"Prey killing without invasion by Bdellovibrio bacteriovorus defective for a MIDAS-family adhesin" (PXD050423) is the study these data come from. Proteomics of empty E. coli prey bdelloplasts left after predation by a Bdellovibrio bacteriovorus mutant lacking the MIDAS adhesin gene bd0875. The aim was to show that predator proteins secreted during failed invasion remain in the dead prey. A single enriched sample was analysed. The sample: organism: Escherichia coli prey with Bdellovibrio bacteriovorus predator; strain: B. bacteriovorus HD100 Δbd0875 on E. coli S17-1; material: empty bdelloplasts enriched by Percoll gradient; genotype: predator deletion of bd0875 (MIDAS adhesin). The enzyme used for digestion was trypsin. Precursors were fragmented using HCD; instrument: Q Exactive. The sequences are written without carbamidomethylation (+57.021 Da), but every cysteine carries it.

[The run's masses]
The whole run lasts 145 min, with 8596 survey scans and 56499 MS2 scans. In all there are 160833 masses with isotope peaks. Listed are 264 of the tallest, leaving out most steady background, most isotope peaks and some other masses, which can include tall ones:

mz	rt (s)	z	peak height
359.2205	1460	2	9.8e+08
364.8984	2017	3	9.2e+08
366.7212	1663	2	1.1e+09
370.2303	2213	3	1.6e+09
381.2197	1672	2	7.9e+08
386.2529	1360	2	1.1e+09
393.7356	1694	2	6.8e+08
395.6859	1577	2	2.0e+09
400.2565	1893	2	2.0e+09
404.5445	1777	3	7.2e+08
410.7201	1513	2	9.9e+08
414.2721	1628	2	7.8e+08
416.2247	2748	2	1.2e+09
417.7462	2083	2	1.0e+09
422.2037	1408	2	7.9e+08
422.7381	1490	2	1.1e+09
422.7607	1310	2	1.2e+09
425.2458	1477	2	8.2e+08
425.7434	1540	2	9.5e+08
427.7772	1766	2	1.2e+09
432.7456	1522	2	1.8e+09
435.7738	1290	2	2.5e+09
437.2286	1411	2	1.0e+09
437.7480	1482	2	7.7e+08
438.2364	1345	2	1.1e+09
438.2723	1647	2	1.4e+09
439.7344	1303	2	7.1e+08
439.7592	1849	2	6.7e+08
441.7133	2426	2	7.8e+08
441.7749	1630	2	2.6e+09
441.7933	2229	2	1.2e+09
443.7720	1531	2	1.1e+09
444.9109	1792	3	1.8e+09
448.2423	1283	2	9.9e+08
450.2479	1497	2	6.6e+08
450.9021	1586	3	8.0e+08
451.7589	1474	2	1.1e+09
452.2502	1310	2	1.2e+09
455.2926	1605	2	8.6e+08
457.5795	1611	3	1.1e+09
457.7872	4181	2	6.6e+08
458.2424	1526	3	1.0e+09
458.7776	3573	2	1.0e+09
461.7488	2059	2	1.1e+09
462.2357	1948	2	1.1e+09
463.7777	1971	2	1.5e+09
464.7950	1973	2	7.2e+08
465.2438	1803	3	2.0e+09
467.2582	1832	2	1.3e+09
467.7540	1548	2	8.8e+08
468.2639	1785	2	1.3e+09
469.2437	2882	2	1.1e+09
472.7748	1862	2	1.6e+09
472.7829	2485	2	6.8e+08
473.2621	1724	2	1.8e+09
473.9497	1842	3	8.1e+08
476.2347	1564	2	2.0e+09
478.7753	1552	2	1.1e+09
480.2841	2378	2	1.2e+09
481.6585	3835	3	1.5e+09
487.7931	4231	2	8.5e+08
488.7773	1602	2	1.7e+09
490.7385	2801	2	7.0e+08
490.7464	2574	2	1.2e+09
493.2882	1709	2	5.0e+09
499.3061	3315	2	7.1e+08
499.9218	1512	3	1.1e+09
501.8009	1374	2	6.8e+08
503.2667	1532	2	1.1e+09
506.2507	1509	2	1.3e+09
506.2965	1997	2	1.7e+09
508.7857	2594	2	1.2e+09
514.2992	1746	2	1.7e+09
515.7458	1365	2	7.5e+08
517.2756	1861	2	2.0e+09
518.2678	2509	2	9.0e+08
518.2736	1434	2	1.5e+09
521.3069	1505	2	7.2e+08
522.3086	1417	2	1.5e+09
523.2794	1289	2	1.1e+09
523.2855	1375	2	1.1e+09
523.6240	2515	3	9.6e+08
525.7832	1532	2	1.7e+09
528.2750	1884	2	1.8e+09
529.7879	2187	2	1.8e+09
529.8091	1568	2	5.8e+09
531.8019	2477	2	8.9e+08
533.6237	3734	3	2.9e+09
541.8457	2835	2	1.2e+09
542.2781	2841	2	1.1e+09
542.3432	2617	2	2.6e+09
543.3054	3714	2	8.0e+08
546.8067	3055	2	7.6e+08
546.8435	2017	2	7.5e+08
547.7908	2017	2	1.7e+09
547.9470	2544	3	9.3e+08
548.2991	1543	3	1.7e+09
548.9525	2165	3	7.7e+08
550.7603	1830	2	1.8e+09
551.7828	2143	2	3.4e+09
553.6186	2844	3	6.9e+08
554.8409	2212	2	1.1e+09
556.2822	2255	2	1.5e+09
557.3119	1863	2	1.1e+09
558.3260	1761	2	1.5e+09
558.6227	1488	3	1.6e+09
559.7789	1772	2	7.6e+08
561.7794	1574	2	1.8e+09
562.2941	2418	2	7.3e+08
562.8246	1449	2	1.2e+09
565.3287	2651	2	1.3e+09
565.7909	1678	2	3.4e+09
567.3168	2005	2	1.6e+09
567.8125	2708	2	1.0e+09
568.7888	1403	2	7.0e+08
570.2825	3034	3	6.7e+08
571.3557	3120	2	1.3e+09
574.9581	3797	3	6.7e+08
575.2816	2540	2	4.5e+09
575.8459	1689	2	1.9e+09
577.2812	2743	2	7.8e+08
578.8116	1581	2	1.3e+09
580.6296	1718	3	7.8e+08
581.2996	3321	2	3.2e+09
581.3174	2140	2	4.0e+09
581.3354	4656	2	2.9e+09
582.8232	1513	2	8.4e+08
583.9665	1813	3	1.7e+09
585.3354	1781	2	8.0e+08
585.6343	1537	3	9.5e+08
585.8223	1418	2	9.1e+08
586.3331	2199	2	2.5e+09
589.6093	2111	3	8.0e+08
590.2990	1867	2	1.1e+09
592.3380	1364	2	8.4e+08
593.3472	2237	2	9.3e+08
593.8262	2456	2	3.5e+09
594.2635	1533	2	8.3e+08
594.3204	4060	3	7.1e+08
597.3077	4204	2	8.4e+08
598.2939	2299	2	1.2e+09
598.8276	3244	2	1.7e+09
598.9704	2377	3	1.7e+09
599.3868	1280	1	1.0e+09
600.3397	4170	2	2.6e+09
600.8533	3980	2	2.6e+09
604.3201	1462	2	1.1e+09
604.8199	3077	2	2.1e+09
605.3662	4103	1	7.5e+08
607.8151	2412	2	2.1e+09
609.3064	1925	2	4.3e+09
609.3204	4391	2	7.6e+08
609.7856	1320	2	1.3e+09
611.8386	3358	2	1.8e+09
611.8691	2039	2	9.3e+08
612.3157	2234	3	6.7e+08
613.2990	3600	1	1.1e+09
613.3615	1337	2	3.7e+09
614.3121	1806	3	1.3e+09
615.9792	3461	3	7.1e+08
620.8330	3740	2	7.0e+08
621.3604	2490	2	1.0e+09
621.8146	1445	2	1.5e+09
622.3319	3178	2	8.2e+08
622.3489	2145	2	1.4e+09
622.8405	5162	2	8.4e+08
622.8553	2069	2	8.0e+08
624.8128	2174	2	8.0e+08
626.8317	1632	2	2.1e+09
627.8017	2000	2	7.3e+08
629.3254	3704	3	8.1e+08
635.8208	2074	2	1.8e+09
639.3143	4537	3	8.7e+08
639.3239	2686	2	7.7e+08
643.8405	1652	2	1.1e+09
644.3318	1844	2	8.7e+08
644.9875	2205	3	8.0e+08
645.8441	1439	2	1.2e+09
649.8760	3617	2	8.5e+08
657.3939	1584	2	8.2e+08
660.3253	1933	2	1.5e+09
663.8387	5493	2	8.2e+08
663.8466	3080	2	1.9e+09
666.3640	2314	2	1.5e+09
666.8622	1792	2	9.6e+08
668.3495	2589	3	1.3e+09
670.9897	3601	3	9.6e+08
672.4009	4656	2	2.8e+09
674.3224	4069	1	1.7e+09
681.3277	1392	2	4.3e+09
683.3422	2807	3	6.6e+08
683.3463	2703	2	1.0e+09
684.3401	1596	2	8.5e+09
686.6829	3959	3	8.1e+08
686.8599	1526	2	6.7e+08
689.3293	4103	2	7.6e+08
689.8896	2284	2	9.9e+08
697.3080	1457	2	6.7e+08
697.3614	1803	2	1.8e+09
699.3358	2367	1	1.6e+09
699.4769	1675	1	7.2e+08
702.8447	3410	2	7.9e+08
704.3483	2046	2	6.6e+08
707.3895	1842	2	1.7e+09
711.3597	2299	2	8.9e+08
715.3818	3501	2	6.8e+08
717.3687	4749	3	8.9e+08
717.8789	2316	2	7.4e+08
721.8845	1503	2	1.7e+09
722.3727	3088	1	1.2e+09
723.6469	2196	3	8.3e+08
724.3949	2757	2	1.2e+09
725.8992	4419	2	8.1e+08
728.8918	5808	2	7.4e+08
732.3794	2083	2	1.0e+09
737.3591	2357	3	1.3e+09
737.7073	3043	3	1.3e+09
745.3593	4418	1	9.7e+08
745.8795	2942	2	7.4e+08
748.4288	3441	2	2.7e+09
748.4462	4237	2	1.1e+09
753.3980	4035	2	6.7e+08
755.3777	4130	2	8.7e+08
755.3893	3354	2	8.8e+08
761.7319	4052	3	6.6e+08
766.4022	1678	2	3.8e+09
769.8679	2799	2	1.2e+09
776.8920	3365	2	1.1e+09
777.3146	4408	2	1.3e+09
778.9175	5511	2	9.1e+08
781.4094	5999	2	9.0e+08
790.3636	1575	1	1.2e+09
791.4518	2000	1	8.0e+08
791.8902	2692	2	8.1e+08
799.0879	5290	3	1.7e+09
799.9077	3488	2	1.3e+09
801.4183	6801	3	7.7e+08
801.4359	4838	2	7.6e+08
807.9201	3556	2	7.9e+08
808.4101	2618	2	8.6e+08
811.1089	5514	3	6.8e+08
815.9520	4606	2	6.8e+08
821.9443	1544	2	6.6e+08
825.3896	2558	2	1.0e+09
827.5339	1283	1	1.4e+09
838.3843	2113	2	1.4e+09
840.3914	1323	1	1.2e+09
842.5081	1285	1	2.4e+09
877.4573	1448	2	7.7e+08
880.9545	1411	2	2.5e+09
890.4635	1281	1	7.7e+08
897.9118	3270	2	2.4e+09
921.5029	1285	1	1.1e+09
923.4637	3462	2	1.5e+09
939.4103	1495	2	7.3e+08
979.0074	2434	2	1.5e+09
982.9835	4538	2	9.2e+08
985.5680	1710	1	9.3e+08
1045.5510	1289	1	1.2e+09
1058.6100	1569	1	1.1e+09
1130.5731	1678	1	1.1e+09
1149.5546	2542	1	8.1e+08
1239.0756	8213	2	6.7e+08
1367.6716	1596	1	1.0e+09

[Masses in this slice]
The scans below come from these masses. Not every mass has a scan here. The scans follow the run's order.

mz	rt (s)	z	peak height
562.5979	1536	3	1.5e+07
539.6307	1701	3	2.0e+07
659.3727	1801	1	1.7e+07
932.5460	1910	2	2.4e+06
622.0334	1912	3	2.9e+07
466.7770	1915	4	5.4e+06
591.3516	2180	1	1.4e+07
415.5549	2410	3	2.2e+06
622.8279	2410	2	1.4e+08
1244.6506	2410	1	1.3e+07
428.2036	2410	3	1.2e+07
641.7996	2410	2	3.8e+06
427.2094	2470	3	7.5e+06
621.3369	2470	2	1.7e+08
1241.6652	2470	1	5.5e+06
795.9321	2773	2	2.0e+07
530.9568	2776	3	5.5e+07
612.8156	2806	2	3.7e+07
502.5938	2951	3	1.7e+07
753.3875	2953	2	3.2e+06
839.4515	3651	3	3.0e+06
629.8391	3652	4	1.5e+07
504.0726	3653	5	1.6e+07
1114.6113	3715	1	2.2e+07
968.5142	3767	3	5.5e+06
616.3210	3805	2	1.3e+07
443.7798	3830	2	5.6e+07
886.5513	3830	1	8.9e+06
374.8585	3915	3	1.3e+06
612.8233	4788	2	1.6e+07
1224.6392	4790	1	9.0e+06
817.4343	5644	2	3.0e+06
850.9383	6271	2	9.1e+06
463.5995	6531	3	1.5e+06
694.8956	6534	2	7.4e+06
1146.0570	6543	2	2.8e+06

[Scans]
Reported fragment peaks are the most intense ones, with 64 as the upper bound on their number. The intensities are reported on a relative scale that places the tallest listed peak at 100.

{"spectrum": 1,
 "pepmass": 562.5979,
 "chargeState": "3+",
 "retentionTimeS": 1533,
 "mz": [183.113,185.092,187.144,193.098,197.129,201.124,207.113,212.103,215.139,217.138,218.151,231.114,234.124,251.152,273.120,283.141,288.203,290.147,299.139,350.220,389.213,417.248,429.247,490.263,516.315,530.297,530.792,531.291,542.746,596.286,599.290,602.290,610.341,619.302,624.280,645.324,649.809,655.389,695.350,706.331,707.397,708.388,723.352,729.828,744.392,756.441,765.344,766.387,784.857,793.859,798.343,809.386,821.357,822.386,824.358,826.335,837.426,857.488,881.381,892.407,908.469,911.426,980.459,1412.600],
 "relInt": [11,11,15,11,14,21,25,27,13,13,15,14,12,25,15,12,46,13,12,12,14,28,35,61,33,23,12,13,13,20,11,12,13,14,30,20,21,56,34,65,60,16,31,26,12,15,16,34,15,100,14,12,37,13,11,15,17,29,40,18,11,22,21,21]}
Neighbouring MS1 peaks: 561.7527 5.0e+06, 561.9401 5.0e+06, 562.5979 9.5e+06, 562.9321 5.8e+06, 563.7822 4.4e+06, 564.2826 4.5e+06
Assignment: no reliable match

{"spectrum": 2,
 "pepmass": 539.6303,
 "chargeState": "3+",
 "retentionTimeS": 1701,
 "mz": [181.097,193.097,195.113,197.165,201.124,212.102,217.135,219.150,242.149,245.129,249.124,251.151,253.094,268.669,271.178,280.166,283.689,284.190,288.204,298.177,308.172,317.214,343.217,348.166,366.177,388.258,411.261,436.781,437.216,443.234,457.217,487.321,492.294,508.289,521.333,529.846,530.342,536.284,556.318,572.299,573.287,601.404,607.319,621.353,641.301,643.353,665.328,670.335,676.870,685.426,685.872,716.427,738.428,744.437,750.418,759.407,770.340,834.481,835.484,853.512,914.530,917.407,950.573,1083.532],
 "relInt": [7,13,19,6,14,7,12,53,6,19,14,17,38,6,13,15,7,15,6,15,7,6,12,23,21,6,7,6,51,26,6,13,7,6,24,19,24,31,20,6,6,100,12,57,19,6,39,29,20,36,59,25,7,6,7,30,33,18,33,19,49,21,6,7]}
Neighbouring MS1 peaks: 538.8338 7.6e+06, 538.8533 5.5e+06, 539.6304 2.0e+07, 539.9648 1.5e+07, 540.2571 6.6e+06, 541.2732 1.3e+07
Assignment: VFEGNRPTN[+0.9840]SILLR
Confidence: secure, 99%
Other possibilities: none
Peak identities: 601.40 y5, 685.87 y12++, 621.35 y11++, 219.15 a2, 914.53 y8, 759.41 y13++, 716.43 y6, 676.87 y12-H2O++, 271.18 y2-NH3, 288.20 y2, 457.22 internal EGNR

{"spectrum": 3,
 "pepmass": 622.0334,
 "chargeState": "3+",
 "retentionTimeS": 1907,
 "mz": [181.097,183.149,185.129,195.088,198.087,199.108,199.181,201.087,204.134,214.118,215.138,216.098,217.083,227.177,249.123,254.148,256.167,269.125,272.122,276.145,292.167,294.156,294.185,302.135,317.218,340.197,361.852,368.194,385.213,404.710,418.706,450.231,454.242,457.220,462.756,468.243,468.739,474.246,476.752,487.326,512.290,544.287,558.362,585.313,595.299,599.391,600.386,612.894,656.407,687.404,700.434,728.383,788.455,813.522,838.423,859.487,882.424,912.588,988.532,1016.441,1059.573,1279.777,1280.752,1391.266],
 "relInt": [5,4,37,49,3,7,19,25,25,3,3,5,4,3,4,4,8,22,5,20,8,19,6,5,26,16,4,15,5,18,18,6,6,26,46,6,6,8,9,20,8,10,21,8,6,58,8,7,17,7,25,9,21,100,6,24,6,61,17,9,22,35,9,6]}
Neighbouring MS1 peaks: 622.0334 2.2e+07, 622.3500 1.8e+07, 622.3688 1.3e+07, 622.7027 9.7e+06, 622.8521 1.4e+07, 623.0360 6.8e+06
Assignment: HGVYKPGNVVLTPTILR
Confidence: secure, 99%
Other possibilities: none
Peak identities: 813.52 y7, 912.59 y8, 599.39 y5, 195.09 b2, 1279.78 y12, 457.22 b4, 700.43 y6, 269.13 internal PGN, 276.15 b3-H2O, 294.16 b3, 199.18 internal IL-CO, 418.71 b8-NH3++, 368.19 internal PGNV, 476.75 b9++, 585.31 b5, 292.17 internal YK, 199.11 internal TP, 468.24 b9-NH3++, 181.10 internal TP-H2O, 214.12 internal NV, 227.18 internal IL, 215.14 internal LT

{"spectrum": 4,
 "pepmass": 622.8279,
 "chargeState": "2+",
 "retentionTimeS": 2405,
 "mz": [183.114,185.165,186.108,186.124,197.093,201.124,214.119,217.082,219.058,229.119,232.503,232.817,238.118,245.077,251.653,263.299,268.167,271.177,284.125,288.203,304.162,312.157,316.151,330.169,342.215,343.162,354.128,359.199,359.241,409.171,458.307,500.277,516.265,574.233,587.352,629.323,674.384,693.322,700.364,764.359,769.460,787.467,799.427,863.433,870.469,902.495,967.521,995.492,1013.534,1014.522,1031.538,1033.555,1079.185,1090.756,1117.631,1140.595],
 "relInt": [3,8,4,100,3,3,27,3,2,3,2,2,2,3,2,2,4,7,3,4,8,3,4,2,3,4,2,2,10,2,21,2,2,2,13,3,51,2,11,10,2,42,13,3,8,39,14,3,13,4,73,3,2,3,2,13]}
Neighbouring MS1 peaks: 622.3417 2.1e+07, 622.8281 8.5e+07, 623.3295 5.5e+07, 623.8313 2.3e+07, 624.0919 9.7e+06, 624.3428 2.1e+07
Assignment: NVEDLSEVALR
Confidence: secure, 99%
Other possibilities: none
Peak identities: 186.12 a2, 1031.54 y9, 674.38 y6, 787.47 y7, 902.50 y8, 214.12 b2, 458.31 y4, 587.35 y5, 1013.53 y9-H2O, 359.24 y3, 271.18 y2-NH3, 288.20 y2, 343.16 b3, 316.15 internal DLS, 201.12 internal LS, 217.08 internal SE, 342.22 y3-NH3, 197.09 b2-NH3, 245.08 internal ED, 229.12 internal VE, 183.11 internal LS-H2O, 769.46 y7-H2O

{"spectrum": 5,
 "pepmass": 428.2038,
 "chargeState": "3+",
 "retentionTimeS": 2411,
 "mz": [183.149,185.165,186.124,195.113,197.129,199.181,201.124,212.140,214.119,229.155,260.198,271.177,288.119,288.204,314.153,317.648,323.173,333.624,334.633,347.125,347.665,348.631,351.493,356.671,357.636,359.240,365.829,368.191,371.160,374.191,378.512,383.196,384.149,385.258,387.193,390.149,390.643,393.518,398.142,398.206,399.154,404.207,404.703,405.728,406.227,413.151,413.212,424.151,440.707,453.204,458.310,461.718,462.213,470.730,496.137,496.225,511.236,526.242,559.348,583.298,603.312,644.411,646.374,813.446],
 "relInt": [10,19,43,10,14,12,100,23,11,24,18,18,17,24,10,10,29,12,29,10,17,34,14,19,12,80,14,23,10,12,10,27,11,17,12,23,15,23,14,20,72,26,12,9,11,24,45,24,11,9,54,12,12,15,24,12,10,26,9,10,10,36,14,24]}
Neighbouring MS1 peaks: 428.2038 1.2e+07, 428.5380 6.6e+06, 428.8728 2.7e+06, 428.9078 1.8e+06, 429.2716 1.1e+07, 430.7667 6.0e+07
Against scan 4, this peptide measures about 37.95 Da heavier. Recurring here: scan 4's b2, y2, y3 and y4.
Assignment: NVEDLSEVALR, carrying a calcium ion in place of two protons (+37.947 Da) at an undetermined site
Confidence: probable, 90%
Other possibilities: none
Peak identities: 359.24 y3, 458.31 y4, 186.12 a2, 526.24 y9-H2O++, 288.20 y2, 496.14 b4, 271.18 y2-NH3, 470.73 y8++, 462.21 y8-NH3++, 461.72 y8-H2O++, 214.12 b2, 314.15 y8+++

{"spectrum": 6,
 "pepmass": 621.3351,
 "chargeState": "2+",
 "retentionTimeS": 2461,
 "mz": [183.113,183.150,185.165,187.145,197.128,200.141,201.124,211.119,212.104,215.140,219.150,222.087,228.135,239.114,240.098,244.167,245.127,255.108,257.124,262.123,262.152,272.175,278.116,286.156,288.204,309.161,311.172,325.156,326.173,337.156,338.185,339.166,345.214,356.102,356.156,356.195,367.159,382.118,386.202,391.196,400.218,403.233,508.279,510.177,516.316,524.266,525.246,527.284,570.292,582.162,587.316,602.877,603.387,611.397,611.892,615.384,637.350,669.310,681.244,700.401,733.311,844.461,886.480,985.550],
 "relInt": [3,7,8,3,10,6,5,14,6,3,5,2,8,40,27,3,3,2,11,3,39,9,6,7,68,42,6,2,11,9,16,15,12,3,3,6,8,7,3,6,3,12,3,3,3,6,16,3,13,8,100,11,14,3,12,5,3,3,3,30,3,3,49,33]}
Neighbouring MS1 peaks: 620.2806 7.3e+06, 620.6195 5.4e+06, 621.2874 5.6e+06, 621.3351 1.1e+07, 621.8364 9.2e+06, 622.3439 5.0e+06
Assignment: QQVWLPVESR
Confidence: secure, 99%
Other possibilities: none
Peak identities: 587.32 y5, 886.48 y7, 239.11 b2-H2O, 262.15 y2, 985.55 y8, 700.40 y6, 240.10 b2-NH3, 525.25 b4-NH3, 338.19 b3-H2O, 339.17 b3-NH3, 570.29 y5-NH3, 326.17 internal PVE, 257.12 b2, 197.13 internal PV, 228.14 internal QV, 286.16 internal VW, 356.20 b3, 200.14 internal QV-CO, 391.20 y3, 524.27 b4-H2O, 637.35 b5-H2O, 245.13 y2-NH3

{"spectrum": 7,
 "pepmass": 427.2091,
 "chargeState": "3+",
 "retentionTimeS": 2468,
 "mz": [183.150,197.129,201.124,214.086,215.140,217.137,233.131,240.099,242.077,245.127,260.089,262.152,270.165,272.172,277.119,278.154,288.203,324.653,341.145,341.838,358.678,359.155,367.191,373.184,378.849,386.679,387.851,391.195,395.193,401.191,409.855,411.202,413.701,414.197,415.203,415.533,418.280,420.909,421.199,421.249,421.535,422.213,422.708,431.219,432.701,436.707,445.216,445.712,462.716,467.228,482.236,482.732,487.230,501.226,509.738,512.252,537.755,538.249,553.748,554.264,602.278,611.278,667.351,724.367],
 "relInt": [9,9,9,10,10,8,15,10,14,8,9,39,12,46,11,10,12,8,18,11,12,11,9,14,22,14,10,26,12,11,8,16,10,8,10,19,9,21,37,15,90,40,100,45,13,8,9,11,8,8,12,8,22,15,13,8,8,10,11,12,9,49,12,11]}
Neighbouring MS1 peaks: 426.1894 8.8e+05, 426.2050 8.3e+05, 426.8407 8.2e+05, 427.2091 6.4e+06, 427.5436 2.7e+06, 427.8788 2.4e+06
Assignment: unidentified

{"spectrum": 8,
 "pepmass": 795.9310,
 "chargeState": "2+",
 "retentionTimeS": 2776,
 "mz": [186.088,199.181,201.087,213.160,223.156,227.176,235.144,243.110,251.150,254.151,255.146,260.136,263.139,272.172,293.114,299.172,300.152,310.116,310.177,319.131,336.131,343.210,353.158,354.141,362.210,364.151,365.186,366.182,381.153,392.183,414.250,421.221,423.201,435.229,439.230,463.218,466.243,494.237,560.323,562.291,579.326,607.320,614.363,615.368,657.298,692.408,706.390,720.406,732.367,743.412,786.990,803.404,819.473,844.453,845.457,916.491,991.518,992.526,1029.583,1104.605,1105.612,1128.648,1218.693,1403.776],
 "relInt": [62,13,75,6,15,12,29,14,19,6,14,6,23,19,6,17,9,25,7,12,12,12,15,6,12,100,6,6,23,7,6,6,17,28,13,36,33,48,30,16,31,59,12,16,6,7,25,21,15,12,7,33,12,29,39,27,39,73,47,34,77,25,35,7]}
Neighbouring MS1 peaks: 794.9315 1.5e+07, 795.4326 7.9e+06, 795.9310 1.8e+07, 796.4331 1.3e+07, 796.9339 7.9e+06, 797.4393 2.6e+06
Assignment: AEYVVILAGDHIYK
Confidence: secure, 99%
Other possibilities: none
Peak identities: 364.15 b3, 201.09 b2, 1029.58 y9, 463.22 b4, 803.40 y7, 560.32 y4, 916.49 y8, 310.12 internal GDH, 1128.65 y10, 381.15 internal AGDH, 423.20 internal GDHI, 562.29 b5, 732.37 y6, 614.36 y11++, 362.21 internal YVV, 310.18 y2, 392.18 internal EYV

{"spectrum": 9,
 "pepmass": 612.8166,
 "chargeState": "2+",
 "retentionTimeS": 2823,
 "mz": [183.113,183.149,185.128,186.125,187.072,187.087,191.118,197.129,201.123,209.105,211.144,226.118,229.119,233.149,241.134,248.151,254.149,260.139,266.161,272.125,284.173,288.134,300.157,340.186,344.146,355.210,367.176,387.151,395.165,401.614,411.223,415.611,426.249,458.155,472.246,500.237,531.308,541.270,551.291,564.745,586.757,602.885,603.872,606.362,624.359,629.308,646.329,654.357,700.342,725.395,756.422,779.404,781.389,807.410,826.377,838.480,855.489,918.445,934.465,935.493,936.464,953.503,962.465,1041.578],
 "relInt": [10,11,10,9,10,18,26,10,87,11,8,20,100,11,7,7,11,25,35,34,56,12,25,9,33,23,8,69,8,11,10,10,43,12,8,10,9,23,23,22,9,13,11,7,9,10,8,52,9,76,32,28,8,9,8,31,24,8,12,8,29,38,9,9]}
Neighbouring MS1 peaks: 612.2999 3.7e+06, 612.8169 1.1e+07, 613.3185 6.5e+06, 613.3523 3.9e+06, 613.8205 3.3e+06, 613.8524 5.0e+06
Assignment: [+43.0058]-DIDLALDAAHK
Confidence: favoured, 80%
Other possibilities: none
Peak identities: 725.40 y7, 387.15 b3, 284.17 y2, 654.36 y6, 426.25 y4, 953.50 y9, 266.16 y2-H2O, 272.13 b2, 838.48 y8, 300.16 internal DLA, 355.21 y3, 541.27 y5, 500.24 b4, 395.17 internal DAAH, 935.49 y9-H2O

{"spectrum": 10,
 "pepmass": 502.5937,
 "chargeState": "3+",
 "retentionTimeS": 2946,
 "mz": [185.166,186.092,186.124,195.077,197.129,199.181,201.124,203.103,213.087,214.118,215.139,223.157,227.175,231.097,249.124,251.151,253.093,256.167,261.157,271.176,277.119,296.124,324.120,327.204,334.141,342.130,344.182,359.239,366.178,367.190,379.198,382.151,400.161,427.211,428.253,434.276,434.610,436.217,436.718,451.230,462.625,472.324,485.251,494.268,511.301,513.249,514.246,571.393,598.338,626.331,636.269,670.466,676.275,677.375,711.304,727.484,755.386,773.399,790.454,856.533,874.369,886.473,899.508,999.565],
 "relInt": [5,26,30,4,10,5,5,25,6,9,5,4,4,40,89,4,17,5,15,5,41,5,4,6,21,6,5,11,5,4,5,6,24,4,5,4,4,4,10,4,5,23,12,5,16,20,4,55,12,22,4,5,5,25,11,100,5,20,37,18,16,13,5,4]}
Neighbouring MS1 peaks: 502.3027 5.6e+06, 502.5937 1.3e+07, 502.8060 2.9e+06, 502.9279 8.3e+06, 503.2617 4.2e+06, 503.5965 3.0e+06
Assignment: FETEIIFDHINK
Confidence: secure, 99%
Other possibilities: none
Peak identities: 249.12 a2, 277.12 b2, 400.16 internal FDH, 626.33 y5, 513.25 internal IFDH, 773.40 y6, 511.30 y4, 261.16 y2, 886.47 y7, 755.39 y6-H2O, 494.27 y4-NH3, 344.18 internal TEI, 366.18 internal DHI, 999.57 y8

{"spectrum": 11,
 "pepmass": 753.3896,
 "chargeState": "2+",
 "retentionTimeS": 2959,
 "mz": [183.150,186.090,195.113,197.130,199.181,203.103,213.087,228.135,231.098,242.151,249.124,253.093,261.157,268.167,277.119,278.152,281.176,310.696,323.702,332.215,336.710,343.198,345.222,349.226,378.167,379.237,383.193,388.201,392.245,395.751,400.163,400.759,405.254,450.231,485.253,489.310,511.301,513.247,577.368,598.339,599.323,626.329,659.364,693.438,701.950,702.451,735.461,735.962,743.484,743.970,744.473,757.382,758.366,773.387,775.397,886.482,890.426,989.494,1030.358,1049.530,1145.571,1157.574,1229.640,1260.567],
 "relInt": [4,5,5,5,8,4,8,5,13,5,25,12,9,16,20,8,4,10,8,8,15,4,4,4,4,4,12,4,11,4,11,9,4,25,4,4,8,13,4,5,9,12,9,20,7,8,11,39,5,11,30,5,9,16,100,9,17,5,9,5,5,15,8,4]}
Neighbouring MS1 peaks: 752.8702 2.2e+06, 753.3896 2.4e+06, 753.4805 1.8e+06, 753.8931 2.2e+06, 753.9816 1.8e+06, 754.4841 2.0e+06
Same neutral mass as scan 10, at another charge and at about the same time. The peaks in common include that scan's b2, y2, y4, y5 and y7.
Assignment: FETEIIFDHINK
Confidence: secure, 99%
Other possibilities: none
Peak identities: 249.12 a2, 277.12 b2, 626.33 y5, 886.48 y7, 261.16 y2, 511.30 y4, 378.17 b3

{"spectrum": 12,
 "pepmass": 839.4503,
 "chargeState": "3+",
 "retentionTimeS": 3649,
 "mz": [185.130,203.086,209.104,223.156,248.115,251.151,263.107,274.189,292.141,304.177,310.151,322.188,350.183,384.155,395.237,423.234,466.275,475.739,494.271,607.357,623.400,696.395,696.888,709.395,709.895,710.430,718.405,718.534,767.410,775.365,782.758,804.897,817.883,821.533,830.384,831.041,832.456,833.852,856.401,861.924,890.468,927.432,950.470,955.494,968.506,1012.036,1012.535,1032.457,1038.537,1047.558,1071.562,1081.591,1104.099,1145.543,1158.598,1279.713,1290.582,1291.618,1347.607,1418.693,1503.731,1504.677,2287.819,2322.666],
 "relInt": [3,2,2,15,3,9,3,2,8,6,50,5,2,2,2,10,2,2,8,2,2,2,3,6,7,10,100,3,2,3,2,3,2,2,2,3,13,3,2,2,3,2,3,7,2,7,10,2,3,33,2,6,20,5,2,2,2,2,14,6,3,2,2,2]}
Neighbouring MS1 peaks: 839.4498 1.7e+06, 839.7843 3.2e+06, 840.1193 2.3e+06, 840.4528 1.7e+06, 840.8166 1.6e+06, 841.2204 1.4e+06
Assignment: TAHIALMDIDPTRLEESHIVVR
Confidence: secure, 99%
Other possibilities: none
Peak identities: 718.41 y12++, 310.15 b3, 1047.56 y18++, 1104.10 y19++, 223.16 internal HI-CO, 832.46 y14++, 710.43 y6, 1012.54 y17++ 13C, 423.23 b4, 251.15 internal HI, 494.27 b5, 292.14 b3-H2O, 709.90 y12-NH3++, 955.49 y16++, 1012.04 y17++, 709.40 y12-H2O++, 1081.59 y9, 304.18 b6++, 1418.69 b13-NH3, 322.19 internal AHI, 1038.54 y18-H2O++, 185.13 internal IA, 209.10 internal AH, 968.51 y8, 607.36 b6, 395.24 a4, 466.28 a5, 623.40 y5, 274.19 y2, 767.41 y13-NH3++

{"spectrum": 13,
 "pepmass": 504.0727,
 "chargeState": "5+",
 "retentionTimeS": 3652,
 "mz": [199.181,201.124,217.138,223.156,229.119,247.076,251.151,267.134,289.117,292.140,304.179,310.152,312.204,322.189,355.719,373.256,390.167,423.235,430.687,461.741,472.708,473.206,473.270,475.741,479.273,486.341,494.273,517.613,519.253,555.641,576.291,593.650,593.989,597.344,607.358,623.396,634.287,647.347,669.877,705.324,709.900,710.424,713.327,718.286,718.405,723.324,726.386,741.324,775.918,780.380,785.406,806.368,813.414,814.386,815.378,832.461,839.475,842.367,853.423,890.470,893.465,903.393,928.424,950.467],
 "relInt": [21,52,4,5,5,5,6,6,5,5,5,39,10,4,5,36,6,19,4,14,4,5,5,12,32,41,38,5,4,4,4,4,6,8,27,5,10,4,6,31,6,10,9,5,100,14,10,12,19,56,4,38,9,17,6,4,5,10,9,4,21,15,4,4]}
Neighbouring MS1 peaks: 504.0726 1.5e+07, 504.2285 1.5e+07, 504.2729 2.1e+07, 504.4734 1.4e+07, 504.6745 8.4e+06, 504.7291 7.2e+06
The same neutral mass as scan 12, in a different charge state and at about the same time. Recurring here: scan 12's b4, b5, b6, b6++, y5, y6, y12++ and y14++.
Assignment: TAHIALMDIDPTRLEESHIVVR
Confidence: secure, 99%
Other possibilities: none
Peak identities: 718.41 y12++, 201.12 internal DI-CO, 486.34 y4, 310.15 b3, 494.27 b5, 373.26 y3, 479.27 y12+++, 607.36 b6, 775.92 y13++, 423.24 b4, 710.42 y6, 312.20 y5++, 853.42 b8, 669.88 y11++, 593.99 y15+++ 13C, 251.15 internal HI, 623.40 y5, 229.12 internal DI, 247.08 internal MD, 517.61 y13+++, 839.48 y7, 223.16 internal HI-CO, 304.18 b6++, 355.72 y6++, 292.14 b3-H2O, 322.19 internal AHI, 832.46 y14++, 593.65 y15+++

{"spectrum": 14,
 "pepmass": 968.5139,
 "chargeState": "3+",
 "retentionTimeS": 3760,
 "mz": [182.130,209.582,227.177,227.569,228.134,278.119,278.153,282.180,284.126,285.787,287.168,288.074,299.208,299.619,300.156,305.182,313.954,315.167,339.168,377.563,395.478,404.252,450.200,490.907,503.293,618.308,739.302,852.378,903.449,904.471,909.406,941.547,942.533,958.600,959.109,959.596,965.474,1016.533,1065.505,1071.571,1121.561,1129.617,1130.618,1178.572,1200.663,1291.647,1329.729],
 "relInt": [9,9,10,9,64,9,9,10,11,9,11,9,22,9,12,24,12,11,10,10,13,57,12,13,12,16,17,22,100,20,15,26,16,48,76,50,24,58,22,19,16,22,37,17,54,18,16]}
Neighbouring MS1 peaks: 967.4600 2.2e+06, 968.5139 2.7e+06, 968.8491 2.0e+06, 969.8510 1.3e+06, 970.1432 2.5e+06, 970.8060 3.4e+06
Assignment: GLGVSGEAEGHALLLGNQALLNEQQVGTK
Confidence: probable, 90%
Other possibilities: none
Peak identities: 903.45 y8, 228.13 b3, 1016.53 y9, 404.25 y4, 1200.66 y11, 305.18 y3, 1065.51 b12, 1129.62 y10, 1291.65 b14, 1178.57 b13, 287.17 y3-H2O, 227.18 internal LL

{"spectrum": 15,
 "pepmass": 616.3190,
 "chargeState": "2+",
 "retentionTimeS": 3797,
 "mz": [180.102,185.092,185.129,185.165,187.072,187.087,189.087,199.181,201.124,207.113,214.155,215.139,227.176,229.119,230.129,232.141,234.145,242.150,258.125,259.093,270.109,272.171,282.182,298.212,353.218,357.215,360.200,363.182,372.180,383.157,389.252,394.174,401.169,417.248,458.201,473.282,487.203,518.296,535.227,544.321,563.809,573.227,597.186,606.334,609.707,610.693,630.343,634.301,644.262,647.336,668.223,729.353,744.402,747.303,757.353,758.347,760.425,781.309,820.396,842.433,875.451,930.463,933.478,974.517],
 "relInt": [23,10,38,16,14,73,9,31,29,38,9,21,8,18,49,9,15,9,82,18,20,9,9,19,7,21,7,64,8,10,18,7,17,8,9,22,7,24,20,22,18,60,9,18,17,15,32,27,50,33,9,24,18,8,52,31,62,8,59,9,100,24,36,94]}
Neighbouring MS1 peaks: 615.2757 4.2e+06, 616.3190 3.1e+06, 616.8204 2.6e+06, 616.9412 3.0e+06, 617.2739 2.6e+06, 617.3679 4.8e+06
Assignment: AWVDIEEITR
Confidence: secure, 99%
Other possibilities: none
Peak identities: 875.45 y7, 974.52 y8, 258.13 b2, 760.43 y6, 230.13 a2, 647.34 y5, 518.30 y4, 389.25 y3, 372.18 internal IEE, 487.20 internal DIEE

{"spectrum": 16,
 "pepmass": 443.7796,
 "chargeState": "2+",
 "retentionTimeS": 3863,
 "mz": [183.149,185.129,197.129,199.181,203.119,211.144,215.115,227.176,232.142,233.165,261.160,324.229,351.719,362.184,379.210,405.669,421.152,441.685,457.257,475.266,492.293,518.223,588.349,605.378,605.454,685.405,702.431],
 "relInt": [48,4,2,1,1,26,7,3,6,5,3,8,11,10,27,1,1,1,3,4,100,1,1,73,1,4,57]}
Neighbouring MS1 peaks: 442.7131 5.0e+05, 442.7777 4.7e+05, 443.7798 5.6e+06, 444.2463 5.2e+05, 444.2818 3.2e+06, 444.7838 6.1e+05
Assignment: AIPLLFGR
Confidence: secure, 99%
Other possibilities: none
Peak identities: 492.29 y4, 605.38 y5, 702.43 y6, 183.15 internal IP-CO, 379.21 y3, 211.14 internal IP, 351.72 y6++, 362.18 y3-NH3, 324.23 internal IPL, 215.12 y2-NH3, 232.14 y2, 233.17 internal LF-CO, 475.27 y4-NH3, 185.13 b2, 685.41 y6-NH3, 227.18 internal LL, 261.16 internal LF, 199.18 internal LL-CO, 588.35 y5-NH3

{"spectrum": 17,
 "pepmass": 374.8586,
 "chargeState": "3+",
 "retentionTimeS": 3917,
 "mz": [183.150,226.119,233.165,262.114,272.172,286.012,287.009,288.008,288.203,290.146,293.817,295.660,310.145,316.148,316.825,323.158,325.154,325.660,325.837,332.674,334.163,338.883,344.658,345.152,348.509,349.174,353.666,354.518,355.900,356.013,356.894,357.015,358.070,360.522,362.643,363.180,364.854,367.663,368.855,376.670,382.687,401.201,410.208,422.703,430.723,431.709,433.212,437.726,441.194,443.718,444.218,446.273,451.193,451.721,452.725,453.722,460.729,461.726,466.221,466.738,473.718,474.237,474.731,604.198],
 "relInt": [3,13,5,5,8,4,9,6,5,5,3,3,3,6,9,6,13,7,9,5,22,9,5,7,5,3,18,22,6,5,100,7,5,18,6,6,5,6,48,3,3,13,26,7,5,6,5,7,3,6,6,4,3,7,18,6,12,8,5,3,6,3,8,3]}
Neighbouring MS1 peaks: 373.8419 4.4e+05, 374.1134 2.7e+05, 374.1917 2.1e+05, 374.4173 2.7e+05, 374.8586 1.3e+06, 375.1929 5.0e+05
Assignment: none found

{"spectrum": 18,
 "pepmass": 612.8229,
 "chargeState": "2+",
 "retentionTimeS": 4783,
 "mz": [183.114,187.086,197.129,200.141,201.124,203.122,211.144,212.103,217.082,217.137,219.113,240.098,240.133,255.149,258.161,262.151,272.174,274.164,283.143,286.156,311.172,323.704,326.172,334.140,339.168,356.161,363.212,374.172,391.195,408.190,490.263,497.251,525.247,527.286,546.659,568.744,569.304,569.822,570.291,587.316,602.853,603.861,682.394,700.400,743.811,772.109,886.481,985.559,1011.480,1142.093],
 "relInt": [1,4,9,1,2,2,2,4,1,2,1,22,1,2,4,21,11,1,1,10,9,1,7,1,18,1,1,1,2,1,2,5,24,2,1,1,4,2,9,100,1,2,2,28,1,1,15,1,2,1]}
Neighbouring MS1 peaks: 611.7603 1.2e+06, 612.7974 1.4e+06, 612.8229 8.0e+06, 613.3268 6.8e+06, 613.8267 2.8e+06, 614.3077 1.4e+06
Compared with scan 6, this peptide measures about 17.02 Da lighter. Shared peaks include that scan's y2, y3, y5, y6 and y7. Moved by the same mass: that scan's b2 to 240.10, b3 to 339.17.
Assignment: [-17.0265]-QQVWLPVESR
Confidence: secure, 99%
Other possibilities: none
Peak identities: 587.32 y5, 700.40 y6, 525.25 b4, 240.10 b2, 262.15 y2, 339.17 b3, 886.48 y7, 286.16 internal VW, 570.29 y5-NH3, 311.17 a3, 197.13 internal PV, 326.17 internal PVE, 497.25 a4, 212.10 a2, 258.16 internal VW-CO, 569.30 y5-H2O, 490.26 y4, 211.14 internal LP, 391.20 y3, 682.39 y6-H2O, 217.08 internal ES

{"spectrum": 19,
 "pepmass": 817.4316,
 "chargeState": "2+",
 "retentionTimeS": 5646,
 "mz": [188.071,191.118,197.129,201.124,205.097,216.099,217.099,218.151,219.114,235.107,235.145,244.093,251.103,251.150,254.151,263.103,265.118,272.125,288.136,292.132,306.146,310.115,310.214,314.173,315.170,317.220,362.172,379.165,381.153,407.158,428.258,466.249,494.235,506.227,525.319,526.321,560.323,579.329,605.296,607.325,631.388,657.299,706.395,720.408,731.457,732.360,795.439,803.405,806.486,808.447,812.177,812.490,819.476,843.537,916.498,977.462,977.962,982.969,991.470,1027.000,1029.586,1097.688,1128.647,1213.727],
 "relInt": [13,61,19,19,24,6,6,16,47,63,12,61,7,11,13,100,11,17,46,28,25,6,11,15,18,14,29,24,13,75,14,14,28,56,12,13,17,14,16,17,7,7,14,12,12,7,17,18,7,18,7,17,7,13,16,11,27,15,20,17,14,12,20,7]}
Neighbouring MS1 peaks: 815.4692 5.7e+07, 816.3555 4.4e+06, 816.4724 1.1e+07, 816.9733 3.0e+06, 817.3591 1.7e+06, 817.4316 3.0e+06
Compared with scan 8, the neutral mass is about 43.00 Da heavier. Shared peaks include scan 8's y4, y7, y8, y9 and y10. Moved by the same mass: scan 8's b2 to 244.09, b3 to 407.16, b4 to 506.23, b5 to 605.30.
Assignment: [+43.0058]-AEYVVILAGDHIYK
Confidence: probable, 85%
Other possibilities: none
Peak identities: 407.16 b3, 244.09 b2, 506.23 b4, 379.17 a3, 1128.65 y10, 803.41 y7, 560.32 y4, 916.50 y8, 605.30 b5, 1029.59 y9, 381.15 internal AGDH, 216.10 a2, 310.12 internal GDH

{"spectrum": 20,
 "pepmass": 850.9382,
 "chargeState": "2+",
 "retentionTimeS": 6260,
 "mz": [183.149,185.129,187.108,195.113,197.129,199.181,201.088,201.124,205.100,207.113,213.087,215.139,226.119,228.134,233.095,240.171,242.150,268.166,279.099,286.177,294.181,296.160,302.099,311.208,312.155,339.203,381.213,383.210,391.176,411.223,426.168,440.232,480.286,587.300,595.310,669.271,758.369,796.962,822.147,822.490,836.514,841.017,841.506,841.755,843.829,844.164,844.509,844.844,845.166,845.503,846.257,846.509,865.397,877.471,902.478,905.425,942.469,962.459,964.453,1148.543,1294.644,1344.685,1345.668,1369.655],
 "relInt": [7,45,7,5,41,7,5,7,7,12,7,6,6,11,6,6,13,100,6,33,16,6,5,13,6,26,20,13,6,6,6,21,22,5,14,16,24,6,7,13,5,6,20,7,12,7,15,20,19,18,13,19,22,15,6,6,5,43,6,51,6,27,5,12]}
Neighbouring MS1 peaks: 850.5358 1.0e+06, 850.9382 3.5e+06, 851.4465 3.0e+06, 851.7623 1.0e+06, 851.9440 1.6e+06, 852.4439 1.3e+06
Assignment: ALTAPVWGFYDVSFK
Confidence: secure, 99%
Other possibilities: none
Peak identities: 268.17 b3-H2O, 1148.54 y9, 185.13 b2, 962.46 y8, 197.13 internal PV, 286.18 b3, 339.20 b4-H2O, 758.37 y6, 480.29 y4, 440.23 internal PVWG, 381.21 y3, 294.18 y2, 595.31 y5, 383.21 internal PVW, 187.11 internal VS, 215.14 internal LT, 391.18 internal WGF, 426.17 internal FYD, 279.10 internal YD, 587.30 internal PVWGF

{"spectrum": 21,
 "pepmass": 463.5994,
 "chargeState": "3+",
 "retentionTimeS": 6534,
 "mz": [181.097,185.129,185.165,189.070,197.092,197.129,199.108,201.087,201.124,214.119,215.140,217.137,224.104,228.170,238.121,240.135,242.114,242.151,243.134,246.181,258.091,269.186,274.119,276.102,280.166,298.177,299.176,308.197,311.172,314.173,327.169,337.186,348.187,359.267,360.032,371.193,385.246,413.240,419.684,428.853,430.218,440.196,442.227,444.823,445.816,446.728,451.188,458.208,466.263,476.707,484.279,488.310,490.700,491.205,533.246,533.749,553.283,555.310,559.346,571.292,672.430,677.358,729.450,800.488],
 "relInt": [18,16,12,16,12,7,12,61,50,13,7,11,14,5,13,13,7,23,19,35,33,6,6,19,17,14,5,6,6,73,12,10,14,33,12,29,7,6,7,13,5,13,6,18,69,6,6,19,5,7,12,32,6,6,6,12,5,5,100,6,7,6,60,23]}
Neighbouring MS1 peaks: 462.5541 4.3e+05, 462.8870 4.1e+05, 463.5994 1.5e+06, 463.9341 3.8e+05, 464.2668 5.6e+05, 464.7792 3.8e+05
Assignment: SLMGSIAGIAELVK
Confidence: secure, 99%
Other possibilities: none
Peak identities: 559.35 y5, 314.17 internal IAE, 729.45 y7, 201.12 b2, 246.18 y2, 258.09 internal MGS-H2O, 359.27 y3, 488.31 y4, 371.19 internal GIAE, 242.15 internal IAG, 800.49 y8, 458.21 b5-H2O, 276.10 internal MGS, 672.43 y6, 413.24 internal AELV, 571.29 b6-H2O, 228.17 y2-H2O

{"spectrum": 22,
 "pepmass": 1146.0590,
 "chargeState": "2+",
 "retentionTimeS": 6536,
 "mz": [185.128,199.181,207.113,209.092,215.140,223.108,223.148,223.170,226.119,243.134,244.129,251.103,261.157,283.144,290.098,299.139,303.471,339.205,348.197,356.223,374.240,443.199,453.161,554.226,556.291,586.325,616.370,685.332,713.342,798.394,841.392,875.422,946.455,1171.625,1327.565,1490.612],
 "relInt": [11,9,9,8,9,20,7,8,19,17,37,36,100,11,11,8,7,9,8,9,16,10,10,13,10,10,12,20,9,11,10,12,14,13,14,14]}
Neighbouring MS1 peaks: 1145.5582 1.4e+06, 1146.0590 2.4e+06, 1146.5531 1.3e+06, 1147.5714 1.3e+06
Assignment: YSSDYFDQLHAYAIELINK selected as M+1
Confidence: probable, 90%
Other possibilities: none
Peak identities: 261.16 y2, 244.13 y2-NH3, 251.10 b2, 223.11 a2, 243.13 internal IE, 374.24 y3, 1327.57 b11, 1490.61 b12, 554.23 internal YFDQ, 1171.63 y10, 616.37 y5, 185.13 internal AI, 290.10 internal SSD, 453.16 b4, 586.33 y10++, 215.14 internal IE-CO

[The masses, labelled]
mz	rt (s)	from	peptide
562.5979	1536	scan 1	unknown
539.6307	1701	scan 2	VFEGNRPTN[+0.9840]SILLR
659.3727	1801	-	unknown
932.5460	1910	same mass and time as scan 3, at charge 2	HGVYKPGNVVLTPTILR
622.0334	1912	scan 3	HGVYKPGNVVLTPTILR
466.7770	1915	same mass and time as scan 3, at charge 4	HGVYKPGNVVLTPTILR
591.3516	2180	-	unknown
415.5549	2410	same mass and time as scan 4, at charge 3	NVEDLSEVALR
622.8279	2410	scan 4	NVEDLSEVALR
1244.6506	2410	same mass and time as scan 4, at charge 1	NVEDLSEVALR
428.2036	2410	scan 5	NVEDLSEVALR plus a calcium ion in place of two protons (+37.947 Da), site not determined
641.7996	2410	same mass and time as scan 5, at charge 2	NVEDLSEVALR plus a calcium ion in place of two protons (+37.947 Da), site not determined
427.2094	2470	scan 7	unknown
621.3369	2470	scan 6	QQVWLPVESR
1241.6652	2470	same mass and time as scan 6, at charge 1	QQVWLPVESR
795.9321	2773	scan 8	AEYVVILAGDHIYK
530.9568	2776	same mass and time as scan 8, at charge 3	AEYVVILAGDHIYK
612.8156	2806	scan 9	[+43.0058]-DIDLALDAAHK (uncertain)
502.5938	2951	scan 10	FETEIIFDHINK
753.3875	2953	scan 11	FETEIIFDHINK
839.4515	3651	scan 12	TAHIALMDIDPTRLEESHIVVR
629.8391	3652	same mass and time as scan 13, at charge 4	TAHIALMDIDPTRLEESHIVVR
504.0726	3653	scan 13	TAHIALMDIDPTRLEESHIVVR
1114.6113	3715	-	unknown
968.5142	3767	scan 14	GLGVSGEAEGHALLLGNQALLNEQQVGTK
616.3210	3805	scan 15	AWVDIEEITR
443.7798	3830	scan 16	AIPLLFGR
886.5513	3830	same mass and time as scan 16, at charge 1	AIPLLFGR
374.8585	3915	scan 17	unknown
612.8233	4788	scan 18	[-17.0265]-QQVWLPVESR
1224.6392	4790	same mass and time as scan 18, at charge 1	[-17.0265]-QQVWLPVESR
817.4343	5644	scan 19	[+43.0058]-AEYVVILAGDHIYK
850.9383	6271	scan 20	ALTAPVWGFYDVSFK
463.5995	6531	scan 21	SLMGSIAGIAELVK
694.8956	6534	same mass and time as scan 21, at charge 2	SLMGSIAGIAELVK
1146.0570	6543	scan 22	YSSDYFDQLHAYAIELINK selected as M+1